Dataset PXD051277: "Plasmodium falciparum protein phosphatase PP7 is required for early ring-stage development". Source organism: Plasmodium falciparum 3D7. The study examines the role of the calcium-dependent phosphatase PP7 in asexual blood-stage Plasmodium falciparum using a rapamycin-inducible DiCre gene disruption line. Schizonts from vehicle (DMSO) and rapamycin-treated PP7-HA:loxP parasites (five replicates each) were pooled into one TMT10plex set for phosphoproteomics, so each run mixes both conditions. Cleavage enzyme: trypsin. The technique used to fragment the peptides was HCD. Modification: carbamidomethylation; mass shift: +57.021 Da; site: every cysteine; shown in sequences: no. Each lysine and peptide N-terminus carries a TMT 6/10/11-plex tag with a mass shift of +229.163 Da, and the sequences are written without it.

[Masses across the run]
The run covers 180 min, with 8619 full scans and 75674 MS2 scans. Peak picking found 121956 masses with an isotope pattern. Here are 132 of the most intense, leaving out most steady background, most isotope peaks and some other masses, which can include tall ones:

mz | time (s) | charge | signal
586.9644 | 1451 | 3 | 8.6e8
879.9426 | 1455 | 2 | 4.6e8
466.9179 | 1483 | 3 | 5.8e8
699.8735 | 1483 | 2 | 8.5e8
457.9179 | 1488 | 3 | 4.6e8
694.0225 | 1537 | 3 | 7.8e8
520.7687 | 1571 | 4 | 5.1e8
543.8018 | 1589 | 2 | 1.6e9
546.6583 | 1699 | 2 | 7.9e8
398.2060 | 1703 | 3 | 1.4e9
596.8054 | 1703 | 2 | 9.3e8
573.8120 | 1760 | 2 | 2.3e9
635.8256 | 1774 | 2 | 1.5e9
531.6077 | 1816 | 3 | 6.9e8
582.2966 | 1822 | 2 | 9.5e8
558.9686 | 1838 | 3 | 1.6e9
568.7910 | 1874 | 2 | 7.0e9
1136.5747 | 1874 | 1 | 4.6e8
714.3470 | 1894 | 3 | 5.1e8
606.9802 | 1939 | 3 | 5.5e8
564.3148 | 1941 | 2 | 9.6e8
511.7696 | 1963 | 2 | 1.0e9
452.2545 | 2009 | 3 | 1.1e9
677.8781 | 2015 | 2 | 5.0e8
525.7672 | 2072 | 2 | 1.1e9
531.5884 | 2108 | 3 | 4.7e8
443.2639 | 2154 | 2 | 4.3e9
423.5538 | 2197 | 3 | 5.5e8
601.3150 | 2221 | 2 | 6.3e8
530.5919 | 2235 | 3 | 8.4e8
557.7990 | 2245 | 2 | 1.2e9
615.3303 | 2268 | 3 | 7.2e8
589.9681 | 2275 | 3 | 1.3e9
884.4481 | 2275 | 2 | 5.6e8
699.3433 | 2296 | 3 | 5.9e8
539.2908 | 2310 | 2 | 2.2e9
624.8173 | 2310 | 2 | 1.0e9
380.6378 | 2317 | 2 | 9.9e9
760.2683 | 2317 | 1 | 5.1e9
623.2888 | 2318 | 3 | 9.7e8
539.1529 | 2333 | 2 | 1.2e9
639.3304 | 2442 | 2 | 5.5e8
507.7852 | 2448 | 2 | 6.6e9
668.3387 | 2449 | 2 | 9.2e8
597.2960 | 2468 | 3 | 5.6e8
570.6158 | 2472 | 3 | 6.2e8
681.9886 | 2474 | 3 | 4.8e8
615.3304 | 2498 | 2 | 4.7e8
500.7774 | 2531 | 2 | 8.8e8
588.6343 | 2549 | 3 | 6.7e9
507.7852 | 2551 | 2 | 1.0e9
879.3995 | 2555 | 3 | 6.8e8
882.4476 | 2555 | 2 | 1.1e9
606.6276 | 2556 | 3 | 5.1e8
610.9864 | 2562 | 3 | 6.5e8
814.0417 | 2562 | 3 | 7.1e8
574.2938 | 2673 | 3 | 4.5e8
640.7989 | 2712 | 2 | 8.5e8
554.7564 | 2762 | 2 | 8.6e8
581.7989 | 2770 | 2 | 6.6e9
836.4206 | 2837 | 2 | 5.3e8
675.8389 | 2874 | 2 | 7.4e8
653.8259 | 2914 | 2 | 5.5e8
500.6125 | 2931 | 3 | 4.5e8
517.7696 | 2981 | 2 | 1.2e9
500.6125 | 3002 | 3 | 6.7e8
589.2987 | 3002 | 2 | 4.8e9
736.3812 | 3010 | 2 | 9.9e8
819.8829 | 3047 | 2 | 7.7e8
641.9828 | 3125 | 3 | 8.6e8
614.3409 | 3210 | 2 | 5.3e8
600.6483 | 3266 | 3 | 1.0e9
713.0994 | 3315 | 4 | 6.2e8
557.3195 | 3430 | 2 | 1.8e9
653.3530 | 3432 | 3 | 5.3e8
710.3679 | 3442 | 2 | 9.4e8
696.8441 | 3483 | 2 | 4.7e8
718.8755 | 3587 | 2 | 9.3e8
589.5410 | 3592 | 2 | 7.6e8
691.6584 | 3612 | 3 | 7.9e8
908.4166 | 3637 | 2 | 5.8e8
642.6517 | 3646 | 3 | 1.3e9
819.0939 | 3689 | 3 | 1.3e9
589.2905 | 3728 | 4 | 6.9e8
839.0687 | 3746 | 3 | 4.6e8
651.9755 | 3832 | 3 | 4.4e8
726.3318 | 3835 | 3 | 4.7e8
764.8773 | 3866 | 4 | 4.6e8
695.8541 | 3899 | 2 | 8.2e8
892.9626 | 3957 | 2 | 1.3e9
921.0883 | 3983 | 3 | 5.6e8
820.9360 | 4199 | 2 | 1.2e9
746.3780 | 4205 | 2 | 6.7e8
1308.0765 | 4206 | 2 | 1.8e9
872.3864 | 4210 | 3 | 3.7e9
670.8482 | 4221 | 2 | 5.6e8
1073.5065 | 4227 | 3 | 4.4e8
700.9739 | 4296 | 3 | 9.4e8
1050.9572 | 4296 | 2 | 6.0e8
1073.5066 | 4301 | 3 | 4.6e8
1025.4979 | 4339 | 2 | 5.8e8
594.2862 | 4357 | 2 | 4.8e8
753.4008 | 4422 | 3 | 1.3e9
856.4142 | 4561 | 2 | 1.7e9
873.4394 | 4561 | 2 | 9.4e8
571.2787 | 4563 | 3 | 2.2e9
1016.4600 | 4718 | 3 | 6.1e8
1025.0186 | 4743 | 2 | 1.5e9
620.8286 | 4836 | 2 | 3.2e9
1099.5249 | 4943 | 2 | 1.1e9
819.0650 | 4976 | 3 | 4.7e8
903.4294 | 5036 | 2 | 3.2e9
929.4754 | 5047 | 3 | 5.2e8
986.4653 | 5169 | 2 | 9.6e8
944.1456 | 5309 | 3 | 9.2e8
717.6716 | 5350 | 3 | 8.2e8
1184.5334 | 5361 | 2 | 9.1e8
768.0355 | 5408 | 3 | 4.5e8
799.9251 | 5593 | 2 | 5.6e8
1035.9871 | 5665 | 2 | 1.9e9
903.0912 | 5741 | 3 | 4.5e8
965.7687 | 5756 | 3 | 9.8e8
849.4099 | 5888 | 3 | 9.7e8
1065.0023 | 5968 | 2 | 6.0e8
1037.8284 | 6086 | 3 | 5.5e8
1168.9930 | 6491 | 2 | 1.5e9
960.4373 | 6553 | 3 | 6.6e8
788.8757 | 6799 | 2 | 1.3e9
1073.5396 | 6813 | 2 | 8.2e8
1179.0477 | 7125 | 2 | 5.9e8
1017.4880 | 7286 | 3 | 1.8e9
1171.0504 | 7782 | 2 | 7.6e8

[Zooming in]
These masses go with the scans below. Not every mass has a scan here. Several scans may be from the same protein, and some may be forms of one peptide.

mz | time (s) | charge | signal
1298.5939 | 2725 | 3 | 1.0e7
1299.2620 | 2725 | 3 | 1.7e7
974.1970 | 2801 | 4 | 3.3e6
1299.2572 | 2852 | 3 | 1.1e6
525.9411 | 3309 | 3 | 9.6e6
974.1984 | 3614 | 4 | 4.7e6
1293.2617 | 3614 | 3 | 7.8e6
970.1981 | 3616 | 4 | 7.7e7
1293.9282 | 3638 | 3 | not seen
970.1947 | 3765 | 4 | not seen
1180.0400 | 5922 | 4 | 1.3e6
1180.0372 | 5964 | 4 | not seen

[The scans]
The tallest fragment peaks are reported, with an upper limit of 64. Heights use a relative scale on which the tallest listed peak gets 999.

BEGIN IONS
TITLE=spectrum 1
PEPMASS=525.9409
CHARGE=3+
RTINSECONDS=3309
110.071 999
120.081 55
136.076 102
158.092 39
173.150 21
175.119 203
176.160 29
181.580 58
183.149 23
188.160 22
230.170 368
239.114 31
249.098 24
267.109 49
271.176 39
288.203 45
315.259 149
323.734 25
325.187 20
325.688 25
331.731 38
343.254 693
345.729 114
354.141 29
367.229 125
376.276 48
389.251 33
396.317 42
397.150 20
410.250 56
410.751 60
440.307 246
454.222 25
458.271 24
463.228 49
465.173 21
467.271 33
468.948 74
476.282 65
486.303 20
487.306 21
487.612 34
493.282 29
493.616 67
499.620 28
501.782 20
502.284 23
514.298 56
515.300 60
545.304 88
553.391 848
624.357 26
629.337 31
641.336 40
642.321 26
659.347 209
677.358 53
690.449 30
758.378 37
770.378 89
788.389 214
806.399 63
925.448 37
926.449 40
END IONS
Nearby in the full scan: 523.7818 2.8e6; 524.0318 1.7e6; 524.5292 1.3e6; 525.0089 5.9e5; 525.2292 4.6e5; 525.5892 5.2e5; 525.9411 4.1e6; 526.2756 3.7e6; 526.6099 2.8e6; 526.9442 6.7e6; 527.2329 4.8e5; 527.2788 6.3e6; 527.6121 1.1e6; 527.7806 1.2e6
Peak identities: y1+ = 175.119; y2+ = 288.203; y3+ = 389.251; y4+ = 476.282; b1+ = 343.254; b2+ = 440.307; b3+ = 553.391; b4+ = 690.449; b4++ = 345.729; b5++ = 410.250; b6++ = 467.271; y1-NH3+ = 158.092; y2-NH3+ = 271.176; y4-H2O+ = 458.271; y5-H3PO4+ = 545.304; y6-H3PO4+ = 659.347; y7-H3PO4+ = 788.389; y8-H3PO4+ = 925.448; y8-H3PO4++ = 463.228; b7-H3PO4++ = 501.782; a1+ = 315.259; prec-H3PO4+++ = 493.282; internal HE-CO = 239.114; internal HE-H2O = 249.098; internal HE = 267.109; imm. H = 110.071; intact tag = 230.170; b7-H3PO4++ isotope = 502.284; y8-H3PO4+ isotope = 926.449
Proposed peptide: LPLHENS[Phospho]STIR, secure, 98%
From: H(+)-exporting diphosphatase (PF3D7_1235200, Q8I570)

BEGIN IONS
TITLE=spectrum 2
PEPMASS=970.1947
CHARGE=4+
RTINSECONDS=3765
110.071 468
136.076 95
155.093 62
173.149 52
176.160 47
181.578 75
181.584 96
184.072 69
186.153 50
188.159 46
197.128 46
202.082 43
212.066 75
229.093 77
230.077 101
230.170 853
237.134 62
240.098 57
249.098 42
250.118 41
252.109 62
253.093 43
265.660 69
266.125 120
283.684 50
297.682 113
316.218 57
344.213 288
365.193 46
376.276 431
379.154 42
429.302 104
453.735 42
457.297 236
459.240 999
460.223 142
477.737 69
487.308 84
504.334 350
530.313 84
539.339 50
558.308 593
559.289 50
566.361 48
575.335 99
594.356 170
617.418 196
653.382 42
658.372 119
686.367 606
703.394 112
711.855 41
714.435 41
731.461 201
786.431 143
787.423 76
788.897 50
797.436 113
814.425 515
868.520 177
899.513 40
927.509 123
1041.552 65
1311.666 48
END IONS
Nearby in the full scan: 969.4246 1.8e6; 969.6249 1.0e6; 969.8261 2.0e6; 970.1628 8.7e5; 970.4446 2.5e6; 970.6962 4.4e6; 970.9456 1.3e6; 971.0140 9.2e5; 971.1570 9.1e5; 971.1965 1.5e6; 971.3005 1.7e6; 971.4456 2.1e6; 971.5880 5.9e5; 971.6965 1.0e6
Peak identities: y1+ = 376.276; y2+ = 504.334; y3+ = 617.418; y4+ = 731.461; y5+ = 868.520; b1+ = 344.213; b2+ = 459.240; b3+ = 558.308; b4+ = 686.367; b5+ = 814.425; b6+ = 927.509; b7+ = 1041.552; y2-NH3+ = 487.308; y4-NH3+ = 714.435; y9-H3PO4+ = 1311.666; y11-H3PO4++ = 788.897; a1+ = 316.218; a3+ = 530.313; a4+ = 658.372; a5+ = 786.431; a6+ = 899.513; internal NS-H2O = 184.072; internal NS = 202.082; internal NN = 229.093; internal ND = 230.077; internal VH = 237.134; internal HN = 252.109; internal DH = 253.093; internal HQ = 266.125; internal VHQ = 365.193; imm. H = 110.071; imm. Y = 136.076; intact tag = 230.170
Proposed peptide: NDVQQINNSQNNNDNYVHQMT[Phospho]NDHNIQK, probable, 95%; NDVQQINNS[Phospho]QNNNDNYVHQMTNDHNIQK, outside chance, 5%
Too few site-determining ions to place the modification firmly.
From: H(+)-exporting diphosphatase (PF3D7_1235200, Q8I570)

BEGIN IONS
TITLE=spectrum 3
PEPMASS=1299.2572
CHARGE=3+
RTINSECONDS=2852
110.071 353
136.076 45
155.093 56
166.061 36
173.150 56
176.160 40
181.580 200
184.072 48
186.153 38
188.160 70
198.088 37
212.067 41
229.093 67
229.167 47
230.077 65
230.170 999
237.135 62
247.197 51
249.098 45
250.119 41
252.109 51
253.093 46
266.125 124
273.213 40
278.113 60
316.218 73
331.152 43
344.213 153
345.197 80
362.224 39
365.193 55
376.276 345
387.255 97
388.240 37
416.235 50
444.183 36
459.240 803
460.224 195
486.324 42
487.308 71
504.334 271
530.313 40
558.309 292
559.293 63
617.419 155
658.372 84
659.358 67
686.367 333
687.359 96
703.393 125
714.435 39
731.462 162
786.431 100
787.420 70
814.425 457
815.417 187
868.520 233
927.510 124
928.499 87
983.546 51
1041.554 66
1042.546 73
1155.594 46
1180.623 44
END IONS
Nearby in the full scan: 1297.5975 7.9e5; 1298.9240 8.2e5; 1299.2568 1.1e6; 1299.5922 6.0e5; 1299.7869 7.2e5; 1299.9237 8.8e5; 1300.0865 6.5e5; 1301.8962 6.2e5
Peak identities: y1+ = 376.276; y2+ = 504.334; y3+ = 617.419; y4+ = 731.462; y5+ = 868.520; y6+ = 983.546; b1+ = 344.213; b2+ = 459.240; b3+ = 558.309; b4+ = 686.367; b5+ = 814.425; b6+ = 927.510; b7+ = 1041.554; b8+ = 1155.594; y2-H2O+ = 486.324; y2-NH3+ = 487.308; y4-NH3+ = 714.435; y8-H3PO4+ = 1180.623; a1+ = 316.218; a3+ = 530.313; a4+ = 658.372; a5+ = 786.431; internal NN = 229.093; internal ND = 230.077; internal VH = 237.135; internal NY-CO = 250.119; internal HN = 252.109; internal DH = 253.093; internal HQ = 266.125; internal NY = 278.113; internal VHQ = 365.193; internal NNSQ = 444.183; imm. H = 110.071; imm. Y = 136.076; intact tag = 230.170
Proposed peptide: NDVQQINNSQNNNDNYVHQM[Oxidation]T[Phospho]NDHNIQK via the M+2 peak, outside chance, 15%; NDVQQINNS[Phospho]QNNNDNYVHQM[Oxidation]TN[Deamidated]DHNIQK via the M+1 peak, outside chance, 15%; NDVQQINNS[Phospho]QNNN[Deamidated]DNYVHQM[Oxidation]TNDHNIQK via the M+1 peak, outside chance, 15%; NDVQQINNS[Phospho]QNN[Deamidated]NDNYVHQM[Oxidation]TNDHNIQK via the M+1 peak, outside chance, 10%
From: H(+)-exporting diphosphatase (PF3D7_1235200, Q8I570), if the peptide is right

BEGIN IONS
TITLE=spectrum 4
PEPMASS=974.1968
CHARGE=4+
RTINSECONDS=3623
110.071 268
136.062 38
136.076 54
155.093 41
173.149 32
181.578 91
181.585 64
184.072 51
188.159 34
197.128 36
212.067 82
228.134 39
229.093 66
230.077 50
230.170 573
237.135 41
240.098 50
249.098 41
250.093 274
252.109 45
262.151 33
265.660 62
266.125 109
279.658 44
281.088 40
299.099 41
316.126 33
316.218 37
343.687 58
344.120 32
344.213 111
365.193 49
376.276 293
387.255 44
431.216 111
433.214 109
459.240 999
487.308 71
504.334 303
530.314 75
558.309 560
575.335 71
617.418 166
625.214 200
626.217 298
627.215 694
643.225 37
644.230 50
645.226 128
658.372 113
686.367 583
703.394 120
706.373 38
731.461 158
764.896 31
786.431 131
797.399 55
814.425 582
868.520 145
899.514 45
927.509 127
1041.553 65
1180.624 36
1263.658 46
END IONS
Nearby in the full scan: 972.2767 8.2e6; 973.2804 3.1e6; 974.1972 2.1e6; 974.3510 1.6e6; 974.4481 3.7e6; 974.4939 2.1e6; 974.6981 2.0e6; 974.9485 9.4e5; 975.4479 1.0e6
Peak identities: y1+ = 376.276; y2+ = 504.334; y3+ = 617.418; y4+ = 731.461; y5+ = 868.520; b1+ = 344.213; b2+ = 459.240; b3+ = 558.309; b4+ = 686.367; b5+ = 814.425; b6+ = 927.509; b7+ = 1041.553; y2-NH3+ = 487.308; y8-H3PO4+ = 1180.624; b5-NH3+ = 797.399; a1+ = 316.218; a3+ = 530.314; a4+ = 658.372; a5+ = 786.431; a6+ = 899.514; internal VQ = 228.134; internal NN = 229.093; internal ND = 230.077; internal VH = 237.135; internal HN = 252.109; internal HQ = 266.125; internal NNS = 316.126; internal NND = 344.120; internal VHQ = 365.193; imm. H = 110.071; imm. Y = 136.076; intact tag = 230.170
Proposed peptide: NDVQQINNSQNNNDNYVHQM[Oxidation]T[Phospho]NDHNIQK, uncertain, 45%; NDVQQINNS[Phospho]QNNNDNYVHQM[Oxidation]TNDHNIQK, outside chance, 35%; NDVQQINNSQNNNDNY[Phospho]VHQM[Oxidation]TNDHNIQK, outside chance, 10%
Too few site-determining ions to place the modification firmly.
From: H(+)-exporting diphosphatase (PF3D7_1235200, Q8I570)

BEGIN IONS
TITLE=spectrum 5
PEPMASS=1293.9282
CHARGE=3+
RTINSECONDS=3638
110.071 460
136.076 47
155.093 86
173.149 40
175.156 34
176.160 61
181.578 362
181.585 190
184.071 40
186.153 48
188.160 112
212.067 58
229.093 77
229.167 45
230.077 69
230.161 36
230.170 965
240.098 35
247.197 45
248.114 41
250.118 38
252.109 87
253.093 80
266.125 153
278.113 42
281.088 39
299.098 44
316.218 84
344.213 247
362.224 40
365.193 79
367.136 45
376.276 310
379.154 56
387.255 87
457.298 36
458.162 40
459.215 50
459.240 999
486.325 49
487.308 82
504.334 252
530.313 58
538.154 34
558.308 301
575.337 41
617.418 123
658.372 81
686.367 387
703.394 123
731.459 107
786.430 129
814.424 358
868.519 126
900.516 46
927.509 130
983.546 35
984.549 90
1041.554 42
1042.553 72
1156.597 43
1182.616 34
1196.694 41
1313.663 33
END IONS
Peak identities: y1+ = 376.276; y2+ = 504.334; y3+ = 617.418; y4+ = 731.459; y5+ = 868.519; y6+ = 983.546; b1+ = 344.213; b2+ = 459.240; b3+ = 558.308; b4+ = 686.367; b5+ = 814.424; b6+ = 927.509; b7+ = 1041.554; y2-H2O+ = 486.325; y2-NH3+ = 487.308; a1+ = 316.218; a3+ = 530.313; a4+ = 658.372; a5+ = 786.430; internal NN = 229.093; internal ND = 230.077; internal NY-CO = 250.118; internal HN = 252.109; internal DH = 253.093; internal HQ = 266.125; internal NY = 278.113; internal VHQ = 365.193; internal NDH = 367.136; internal NNND = 458.162; imm. H = 110.071; imm. Y = 136.076; intact tag = 230.170; y6+ isotope = 984.549; b7+ isotope = 1042.553
Proposed peptide: NDVQQINNS[Phospho]QNNNDNYVHQMTNDHNIQK via the M+2 peak, uncertain, 45%; NDVQQINNSQNNNDNYVHQMT[Phospho]NDHNIQK via the M+2 peak, outside chance, 30%; NDVQQINNSQNNNDNY[Phospho]VHQMTNDHNIQK via the M+2 peak, outside chance, 5%
Too few site-determining ions to place the modification firmly.
From: H(+)-exporting diphosphatase (PF3D7_1235200, Q8I570)

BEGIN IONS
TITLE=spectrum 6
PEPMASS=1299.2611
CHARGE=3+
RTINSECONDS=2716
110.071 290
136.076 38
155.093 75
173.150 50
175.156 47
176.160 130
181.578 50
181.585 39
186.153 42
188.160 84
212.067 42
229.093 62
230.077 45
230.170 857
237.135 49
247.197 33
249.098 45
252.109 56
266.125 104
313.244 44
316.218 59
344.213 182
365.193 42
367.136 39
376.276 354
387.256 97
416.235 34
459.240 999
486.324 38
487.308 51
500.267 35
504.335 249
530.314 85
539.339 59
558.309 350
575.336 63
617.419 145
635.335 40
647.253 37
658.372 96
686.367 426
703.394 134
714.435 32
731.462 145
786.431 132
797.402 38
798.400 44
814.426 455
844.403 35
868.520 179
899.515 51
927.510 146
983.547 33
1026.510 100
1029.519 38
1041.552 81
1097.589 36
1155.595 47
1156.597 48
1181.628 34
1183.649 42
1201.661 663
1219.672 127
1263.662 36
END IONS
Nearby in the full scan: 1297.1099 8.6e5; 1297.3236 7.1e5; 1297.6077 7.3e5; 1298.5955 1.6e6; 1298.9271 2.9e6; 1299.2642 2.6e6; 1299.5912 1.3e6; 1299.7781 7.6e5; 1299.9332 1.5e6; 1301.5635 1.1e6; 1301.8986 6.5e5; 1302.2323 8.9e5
Peak identities: y1+ = 376.276; y2+ = 504.335; y3+ = 617.419; y4+ = 731.462; y5+ = 868.520; y6+ = 983.547; y7+ = 1097.589; b1+ = 344.213; b2+ = 459.240; b3+ = 558.309; b4+ = 686.367; b5+ = 814.426; b6+ = 927.510; b7+ = 1041.552; b8+ = 1155.595; y2-H2O+ = 486.324; y2-NH3+ = 487.308; y4-NH3+ = 714.435; b5-NH3+ = 797.402; a1+ = 316.218; a3+ = 530.314; a4+ = 658.372; a5+ = 786.431; a6+ = 899.515; internal NN = 229.093; internal ND = 230.077; internal VH = 237.135; internal HN = 252.109; internal HQ = 266.125; internal VHQ = 365.193; internal NDH = 367.136; imm. H = 110.071; imm. Y = 136.076; intact tag = 230.170; b5-NH3+ isotope = 798.400; b8+ isotope = 1156.597
Proposed peptide: NDVQQINNS[Phospho]QNNNDNYVHQM[Oxidation]TNDHNIQK via the M+2 peak, uncertain, 60%; NDVQQINNSQNNNDNYVHQM[Oxidation]T[Phospho]NDHNIQK via the M+2 peak, outside chance, 20%; NDVQQINNSQNNNDNY[Phospho]VHQM[Oxidation]TNDHNIQK via the M+2 peak, outside chance, 15%
Too few site-determining ions to place the modification firmly.
From: H(+)-exporting diphosphatase (PF3D7_1235200, Q8I570)

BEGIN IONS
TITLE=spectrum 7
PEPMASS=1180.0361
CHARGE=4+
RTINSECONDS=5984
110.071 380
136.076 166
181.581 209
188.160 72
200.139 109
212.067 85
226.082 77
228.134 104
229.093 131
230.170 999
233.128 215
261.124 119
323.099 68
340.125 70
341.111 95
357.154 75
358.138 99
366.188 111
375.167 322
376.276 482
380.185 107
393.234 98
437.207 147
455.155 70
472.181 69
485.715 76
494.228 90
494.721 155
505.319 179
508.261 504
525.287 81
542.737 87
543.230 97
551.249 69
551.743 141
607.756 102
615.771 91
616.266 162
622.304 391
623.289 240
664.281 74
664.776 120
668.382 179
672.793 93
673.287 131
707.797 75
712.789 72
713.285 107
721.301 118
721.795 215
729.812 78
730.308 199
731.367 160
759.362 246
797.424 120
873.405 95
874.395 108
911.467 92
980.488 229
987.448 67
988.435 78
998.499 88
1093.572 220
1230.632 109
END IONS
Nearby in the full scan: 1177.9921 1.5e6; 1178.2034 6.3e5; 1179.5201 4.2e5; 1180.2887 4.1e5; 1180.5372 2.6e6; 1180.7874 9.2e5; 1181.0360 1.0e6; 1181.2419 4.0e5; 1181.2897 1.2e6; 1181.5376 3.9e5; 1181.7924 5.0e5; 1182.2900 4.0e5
Peak identities: y1+ = 376.276; y2+ = 505.319; y3+ = 668.382; y4+ = 797.424; y5+ = 911.467; b1+ = 393.234; b2+ = 508.261; b3+ = 622.304; b4+ = 759.362; b4++ = 380.185; b5+ = 873.405; b5++ = 437.207; b6+ = 987.448; b6++ = 494.228; b7++ = 551.249; b8++ = 615.771; b9++ = 672.793; b10++ = 729.812; y6-H3PO4+ = 980.488; y7-H3PO4+ = 1093.572; y8-H3PO4+ = 1230.632; b6-NH3++ = 485.715; b7-NH3++ = 542.737; b9-NH3++ = 664.281; b10-NH3++ = 721.301; a4+ = 731.367; internal NL-CO = 200.139; internal NL = 228.134; internal NN = 229.093; internal PY-CO = 233.128; internal PY = 261.124; internal NNE-H2O = 340.125; internal QNN = 357.154; internal NNE = 358.138; internal NPY = 375.167; internal NNNE = 472.181; imm. H = 110.071; imm. Y = 136.076; intact tag = 230.170
Proposed peptide: YDNHNNNENNLINPYNLEQNNQTFNQHIS[Phospho]NEYEK, secure, 98%
From: H(+)-exporting diphosphatase (PF3D7_1235200, Q8I570)

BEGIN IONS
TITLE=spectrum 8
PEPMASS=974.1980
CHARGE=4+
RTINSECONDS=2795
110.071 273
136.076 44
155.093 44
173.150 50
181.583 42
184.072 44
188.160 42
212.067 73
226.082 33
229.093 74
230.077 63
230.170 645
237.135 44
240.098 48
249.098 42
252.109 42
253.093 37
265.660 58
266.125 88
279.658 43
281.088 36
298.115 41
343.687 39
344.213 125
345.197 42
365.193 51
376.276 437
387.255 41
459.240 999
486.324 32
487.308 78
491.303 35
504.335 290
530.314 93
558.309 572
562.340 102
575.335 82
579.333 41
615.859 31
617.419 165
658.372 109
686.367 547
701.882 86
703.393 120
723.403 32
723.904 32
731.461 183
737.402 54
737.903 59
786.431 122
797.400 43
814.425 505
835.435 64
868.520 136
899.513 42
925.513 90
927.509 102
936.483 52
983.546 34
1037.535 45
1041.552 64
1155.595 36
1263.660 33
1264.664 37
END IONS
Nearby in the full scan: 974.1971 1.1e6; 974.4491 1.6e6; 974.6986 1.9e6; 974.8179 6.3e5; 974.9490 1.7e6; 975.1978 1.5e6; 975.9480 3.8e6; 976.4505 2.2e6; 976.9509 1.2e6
Against scan 2, the neutral mass is about 16.01 Da heavier. Shared peaks include scan 2's b5+, b6+, b7+, y1+, y2+, y3+, y4+ and y5+.
Peak identities: y1+ = 376.276; y2+ = 504.335; y3+ = 617.419; y4+ = 731.461; y5+ = 868.520; y6+ = 983.546; b1+ = 344.213; b2+ = 459.240; b3+ = 558.309; b4+ = 686.367; b5+ = 814.425; b6+ = 927.509; b7+ = 1041.552; b8+ = 1155.595; y2-H2O+ = 486.324; y2-NH3+ = 487.308; b5-NH3+ = 797.400; a3+ = 530.314; a4+ = 658.372; a5+ = 786.431; a6+ = 899.513; internal NN = 229.093; internal ND = 230.077; internal VH = 237.135; internal HN = 252.109; internal DH = 253.093; internal HQ = 266.125; internal VHQ = 365.193; imm. H = 110.071; imm. Y = 136.076; intact tag = 230.170
Proposed peptide: NDVQQINNS[Phospho]QNNNDNYVHQM[Oxidation]TNDHNIQK, uncertain, 55%; NDVQQINNSQNNNDNYVHQM[Oxidation]T[Phospho]NDHNIQK, outside chance, 25%; NDVQQINNSQNNNDNY[Phospho]VHQM[Oxidation]TNDHNIQK, outside chance, 15%
Too few site-determining ions to place the modification firmly.
From: H(+)-exporting diphosphatase (PF3D7_1235200, Q8I570)

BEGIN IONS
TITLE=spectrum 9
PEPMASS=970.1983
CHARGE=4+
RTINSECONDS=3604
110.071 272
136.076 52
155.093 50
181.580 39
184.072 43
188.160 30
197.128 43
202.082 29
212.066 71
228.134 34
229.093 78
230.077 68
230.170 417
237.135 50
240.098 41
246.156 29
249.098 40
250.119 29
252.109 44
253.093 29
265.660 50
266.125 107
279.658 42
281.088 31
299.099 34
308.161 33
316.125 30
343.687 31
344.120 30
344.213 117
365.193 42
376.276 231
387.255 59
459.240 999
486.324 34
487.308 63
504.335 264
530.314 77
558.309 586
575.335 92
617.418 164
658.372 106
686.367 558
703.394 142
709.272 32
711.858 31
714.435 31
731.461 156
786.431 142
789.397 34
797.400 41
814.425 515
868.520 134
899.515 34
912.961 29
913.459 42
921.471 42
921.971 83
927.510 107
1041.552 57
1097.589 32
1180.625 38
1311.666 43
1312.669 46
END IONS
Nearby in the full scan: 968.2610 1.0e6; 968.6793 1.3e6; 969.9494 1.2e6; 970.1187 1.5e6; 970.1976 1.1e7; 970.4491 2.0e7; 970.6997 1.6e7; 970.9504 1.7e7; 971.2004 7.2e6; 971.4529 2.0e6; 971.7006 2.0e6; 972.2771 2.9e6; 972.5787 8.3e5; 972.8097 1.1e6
Same precursor as scan 2, but 3 min earlier. The peaks in common include scan 2's b5+, b6+, b7+, y1+, y2+, y3+, y4+ and y5+.
Peak identities: y1+ = 376.276; y2+ = 504.335; y3+ = 617.418; y4+ = 731.461; y5+ = 868.520; y7+ = 1097.589; b1+ = 344.213; b2+ = 459.240; b3+ = 558.309; b4+ = 686.367; b5+ = 814.425; b6+ = 927.510; b7+ = 1041.552; y2-H2O+ = 486.324; y2-NH3+ = 487.308; y4-NH3+ = 714.435; y8-H3PO4+ = 1180.625; y9-H3PO4+ = 1311.666; b5-NH3+ = 797.400; a3+ = 530.314; a4+ = 658.372; a5+ = 786.431; a6+ = 899.515; internal NS-H2O = 184.072; internal NS = 202.082; internal VQ = 228.134; internal NN = 229.093; internal ND = 230.077; internal VH = 237.135; internal HN = 252.109; internal DH = 253.093; internal HQ = 266.125; internal NNS = 316.125; internal NND = 344.120; internal VHQ = 365.193; imm. H = 110.071; imm. Y = 136.076; intact tag = 230.170; y9-H3PO4+ isotope = 1312.669
Proposed peptide: NDVQQINNSQNNNDNYVHQMT[Phospho]NDHNIQK, probable, 85%; NDVQQINNS[Phospho]QNNNDNYVHQMTNDHNIQK, outside chance, 10%
Too few site-determining ions to place the modification firmly.
From: H(+)-exporting diphosphatase (PF3D7_1235200, Q8I570)

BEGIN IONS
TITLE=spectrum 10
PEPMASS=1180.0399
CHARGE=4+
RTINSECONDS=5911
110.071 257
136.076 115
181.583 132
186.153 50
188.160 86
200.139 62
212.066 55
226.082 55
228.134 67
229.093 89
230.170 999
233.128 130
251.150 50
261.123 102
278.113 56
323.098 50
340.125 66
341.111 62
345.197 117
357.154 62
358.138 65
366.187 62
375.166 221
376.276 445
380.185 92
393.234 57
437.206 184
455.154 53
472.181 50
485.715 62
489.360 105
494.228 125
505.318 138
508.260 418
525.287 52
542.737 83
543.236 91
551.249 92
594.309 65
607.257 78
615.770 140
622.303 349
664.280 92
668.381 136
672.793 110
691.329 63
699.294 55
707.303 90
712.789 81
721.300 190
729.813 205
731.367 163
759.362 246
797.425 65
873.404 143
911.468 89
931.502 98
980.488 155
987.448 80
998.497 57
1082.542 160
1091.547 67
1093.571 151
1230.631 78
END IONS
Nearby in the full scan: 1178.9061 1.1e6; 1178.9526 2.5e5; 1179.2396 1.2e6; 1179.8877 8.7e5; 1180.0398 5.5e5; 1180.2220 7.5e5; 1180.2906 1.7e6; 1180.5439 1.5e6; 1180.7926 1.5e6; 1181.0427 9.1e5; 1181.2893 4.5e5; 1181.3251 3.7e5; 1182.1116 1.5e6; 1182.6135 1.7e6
The same precursor as scan 7. The peaks in common include scan 7's b8++, b9++, b10++, y1+, y2+, y3+, y4+ and y5+.
Peak identities: y1+ = 376.276; y2+ = 505.318; y3+ = 668.381; y4+ = 797.425; y5+ = 911.468; b1+ = 393.234; b2+ = 508.260; b3+ = 622.303; b4+ = 759.362; b4++ = 380.185; b5+ = 873.404; b5++ = 437.206; b6+ = 987.448; b6++ = 494.228; b7++ = 551.249; b8++ = 615.770; b9++ = 672.793; b10++ = 729.813; y6-H3PO4+ = 980.488; y7-H3PO4+ = 1093.571; y8-H3PO4+ = 1230.631; b6-NH3++ = 485.715; b7-NH3++ = 542.737; b8-NH3++ = 607.257; b9-NH3++ = 664.280; b10-NH3++ = 721.300; a3+ = 594.309; a4+ = 731.367; internal NL-CO = 200.139; internal NL = 228.134; internal NN = 229.093; internal PY-CO = 233.128; internal HI = 251.150; internal PY = 261.123; internal YN = 278.113; internal NNE-H2O = 340.125; internal QNN = 357.154; internal NNE = 358.138; internal NPY = 375.166; internal NNNE = 472.181; imm. H = 110.071; imm. Y = 136.076; intact tag = 230.170; b7-NH3++ isotope = 543.236
Proposed peptide: YDNHNNNENNLINPYNLEQNNQTFNQHIS[Phospho]NEYEK, secure, 98%
From: H(+)-exporting diphosphatase (PF3D7_1235200, Q8I570)

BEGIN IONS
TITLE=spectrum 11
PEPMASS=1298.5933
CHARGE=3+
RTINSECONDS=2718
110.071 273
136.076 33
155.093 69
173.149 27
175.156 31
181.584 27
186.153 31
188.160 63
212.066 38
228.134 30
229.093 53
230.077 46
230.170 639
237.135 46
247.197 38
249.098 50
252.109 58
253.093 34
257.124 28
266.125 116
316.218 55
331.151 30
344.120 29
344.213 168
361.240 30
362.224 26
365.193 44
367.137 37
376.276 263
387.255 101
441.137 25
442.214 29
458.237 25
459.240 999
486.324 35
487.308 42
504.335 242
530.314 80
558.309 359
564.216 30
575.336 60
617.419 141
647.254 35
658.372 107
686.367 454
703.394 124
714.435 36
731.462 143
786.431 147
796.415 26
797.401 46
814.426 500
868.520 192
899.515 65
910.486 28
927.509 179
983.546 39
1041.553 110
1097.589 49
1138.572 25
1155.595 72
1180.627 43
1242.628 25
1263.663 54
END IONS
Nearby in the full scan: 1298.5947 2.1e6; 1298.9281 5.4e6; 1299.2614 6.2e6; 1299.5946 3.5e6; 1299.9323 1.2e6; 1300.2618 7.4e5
Compared with scan 9, this peptide measures about 15.99 Da heavier. Recurring here: scan 9's b6+, b7+, y1+, y2+, y3+, y4+, y5+ and y7+.
Peak identities: y1+ = 376.276; y2+ = 504.335; y3+ = 617.419; y4+ = 731.462; y5+ = 868.520; y6+ = 983.546; y7+ = 1097.589; b1+ = 344.213; b2+ = 459.240; b3+ = 558.309; b4+ = 686.367; b5+ = 814.426; b6+ = 927.509; b7+ = 1041.553; b8+ = 1155.595; b9+ = 1242.628; y2-H2O+ = 486.324; y2-NH3+ = 487.308; y4-NH3+ = 714.435; y8-H3PO4+ = 1180.627; b2-NH3+ = 442.214; b5-H2O+ = 796.415; b5-NH3+ = 797.401; b6-NH3+ = 910.486; b8-NH3+ = 1138.572; a1+ = 316.218; a3+ = 530.314; a4+ = 658.372; a5+ = 786.431; a6+ = 899.515; internal VQ = 228.134; internal NN = 229.093; internal ND = 230.077; internal VH = 237.135; internal HN = 252.109; internal DH = 253.093; internal QQ = 257.124; internal HQ = 266.125; internal NND = 344.120; internal VHQ = 365.193; internal NDH = 367.137; imm. H = 110.071; imm. Y = 136.076; intact tag = 230.170
Proposed peptide: NDVQQINNSQNNNDNYVHQM[Oxidation]T[Phospho]NDHNIQK, favoured, 80%; NDVQQINNSQNNNDNY[Phospho]VHQM[Oxidation]TNDHNIQK, outside chance, 15%
Too few site-determining ions to place the modification firmly.
From: H(+)-exporting diphosphatase (PF3D7_1235200, Q8I570)

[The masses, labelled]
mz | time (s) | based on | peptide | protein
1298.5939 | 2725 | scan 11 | NDVQQINNSQNNNDNYVHQM[Oxidation]T[Phospho]NDHNIQK (site uncertain) | H(+)-exporting diphosphatase (Q8I570)
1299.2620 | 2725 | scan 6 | NDVQQINNS[Phospho]QNNNDNYVHQM[Oxidation]TNDHNIQK via the M+2 peak (site uncertain) | H(+)-exporting diphosphatase (Q8I570)
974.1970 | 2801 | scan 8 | NDVQQINNS[Phospho]QNNNDNYVHQM[Oxidation]TNDHNIQK (site uncertain) | H(+)-exporting diphosphatase (Q8I570)
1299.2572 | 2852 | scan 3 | NDVQQINNSQNNNDNYVHQM[Oxidation]T[Phospho]NDHNIQK via the M+2 peak (only a guess) | H(+)-exporting diphosphatase (Q8I570), if the peptide is right
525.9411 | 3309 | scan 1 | LPLHENS[Phospho]STIR | H(+)-exporting diphosphatase (Q8I570)
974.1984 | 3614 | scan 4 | NDVQQINNSQNNNDNYVHQM[Oxidation]T[Phospho]NDHNIQK (site uncertain) | H(+)-exporting diphosphatase (Q8I570)
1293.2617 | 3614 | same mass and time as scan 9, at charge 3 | NDVQQINNSQNNNDNYVHQMT[Phospho]NDHNIQK (site uncertain) | H(+)-exporting diphosphatase (Q8I570)
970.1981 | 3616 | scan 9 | NDVQQINNSQNNNDNYVHQMT[Phospho]NDHNIQK (site uncertain) | H(+)-exporting diphosphatase (Q8I570)
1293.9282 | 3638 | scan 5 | NDVQQINNS[Phospho]QNNNDNYVHQMTNDHNIQK via the M+2 peak (site uncertain) | H(+)-exporting diphosphatase (Q8I570)
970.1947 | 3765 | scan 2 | NDVQQINNSQNNNDNYVHQMT[Phospho]NDHNIQK (site uncertain) | H(+)-exporting diphosphatase (Q8I570)
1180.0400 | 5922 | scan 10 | YDNHNNNENNLINPYNLEQNNQTFNQHIS[Phospho]NEYEK | H(+)-exporting diphosphatase (Q8I570)
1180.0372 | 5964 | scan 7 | YDNHNNNENNLINPYNLEQNNQTFNQHIS[Phospho]NEYEK | H(+)-exporting diphosphatase (Q8I570)

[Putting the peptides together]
- Scans 1, 2, 4, 5, 6, 7, 8, 9, 10 and 11: 3 peptides of H(+)-exporting diphosphatase (PF3D7_1235200, Q8I570). These scans cover residues 4-14, 156-183 and 195-228 of its 1057 residues. Scan 3 may belong here too.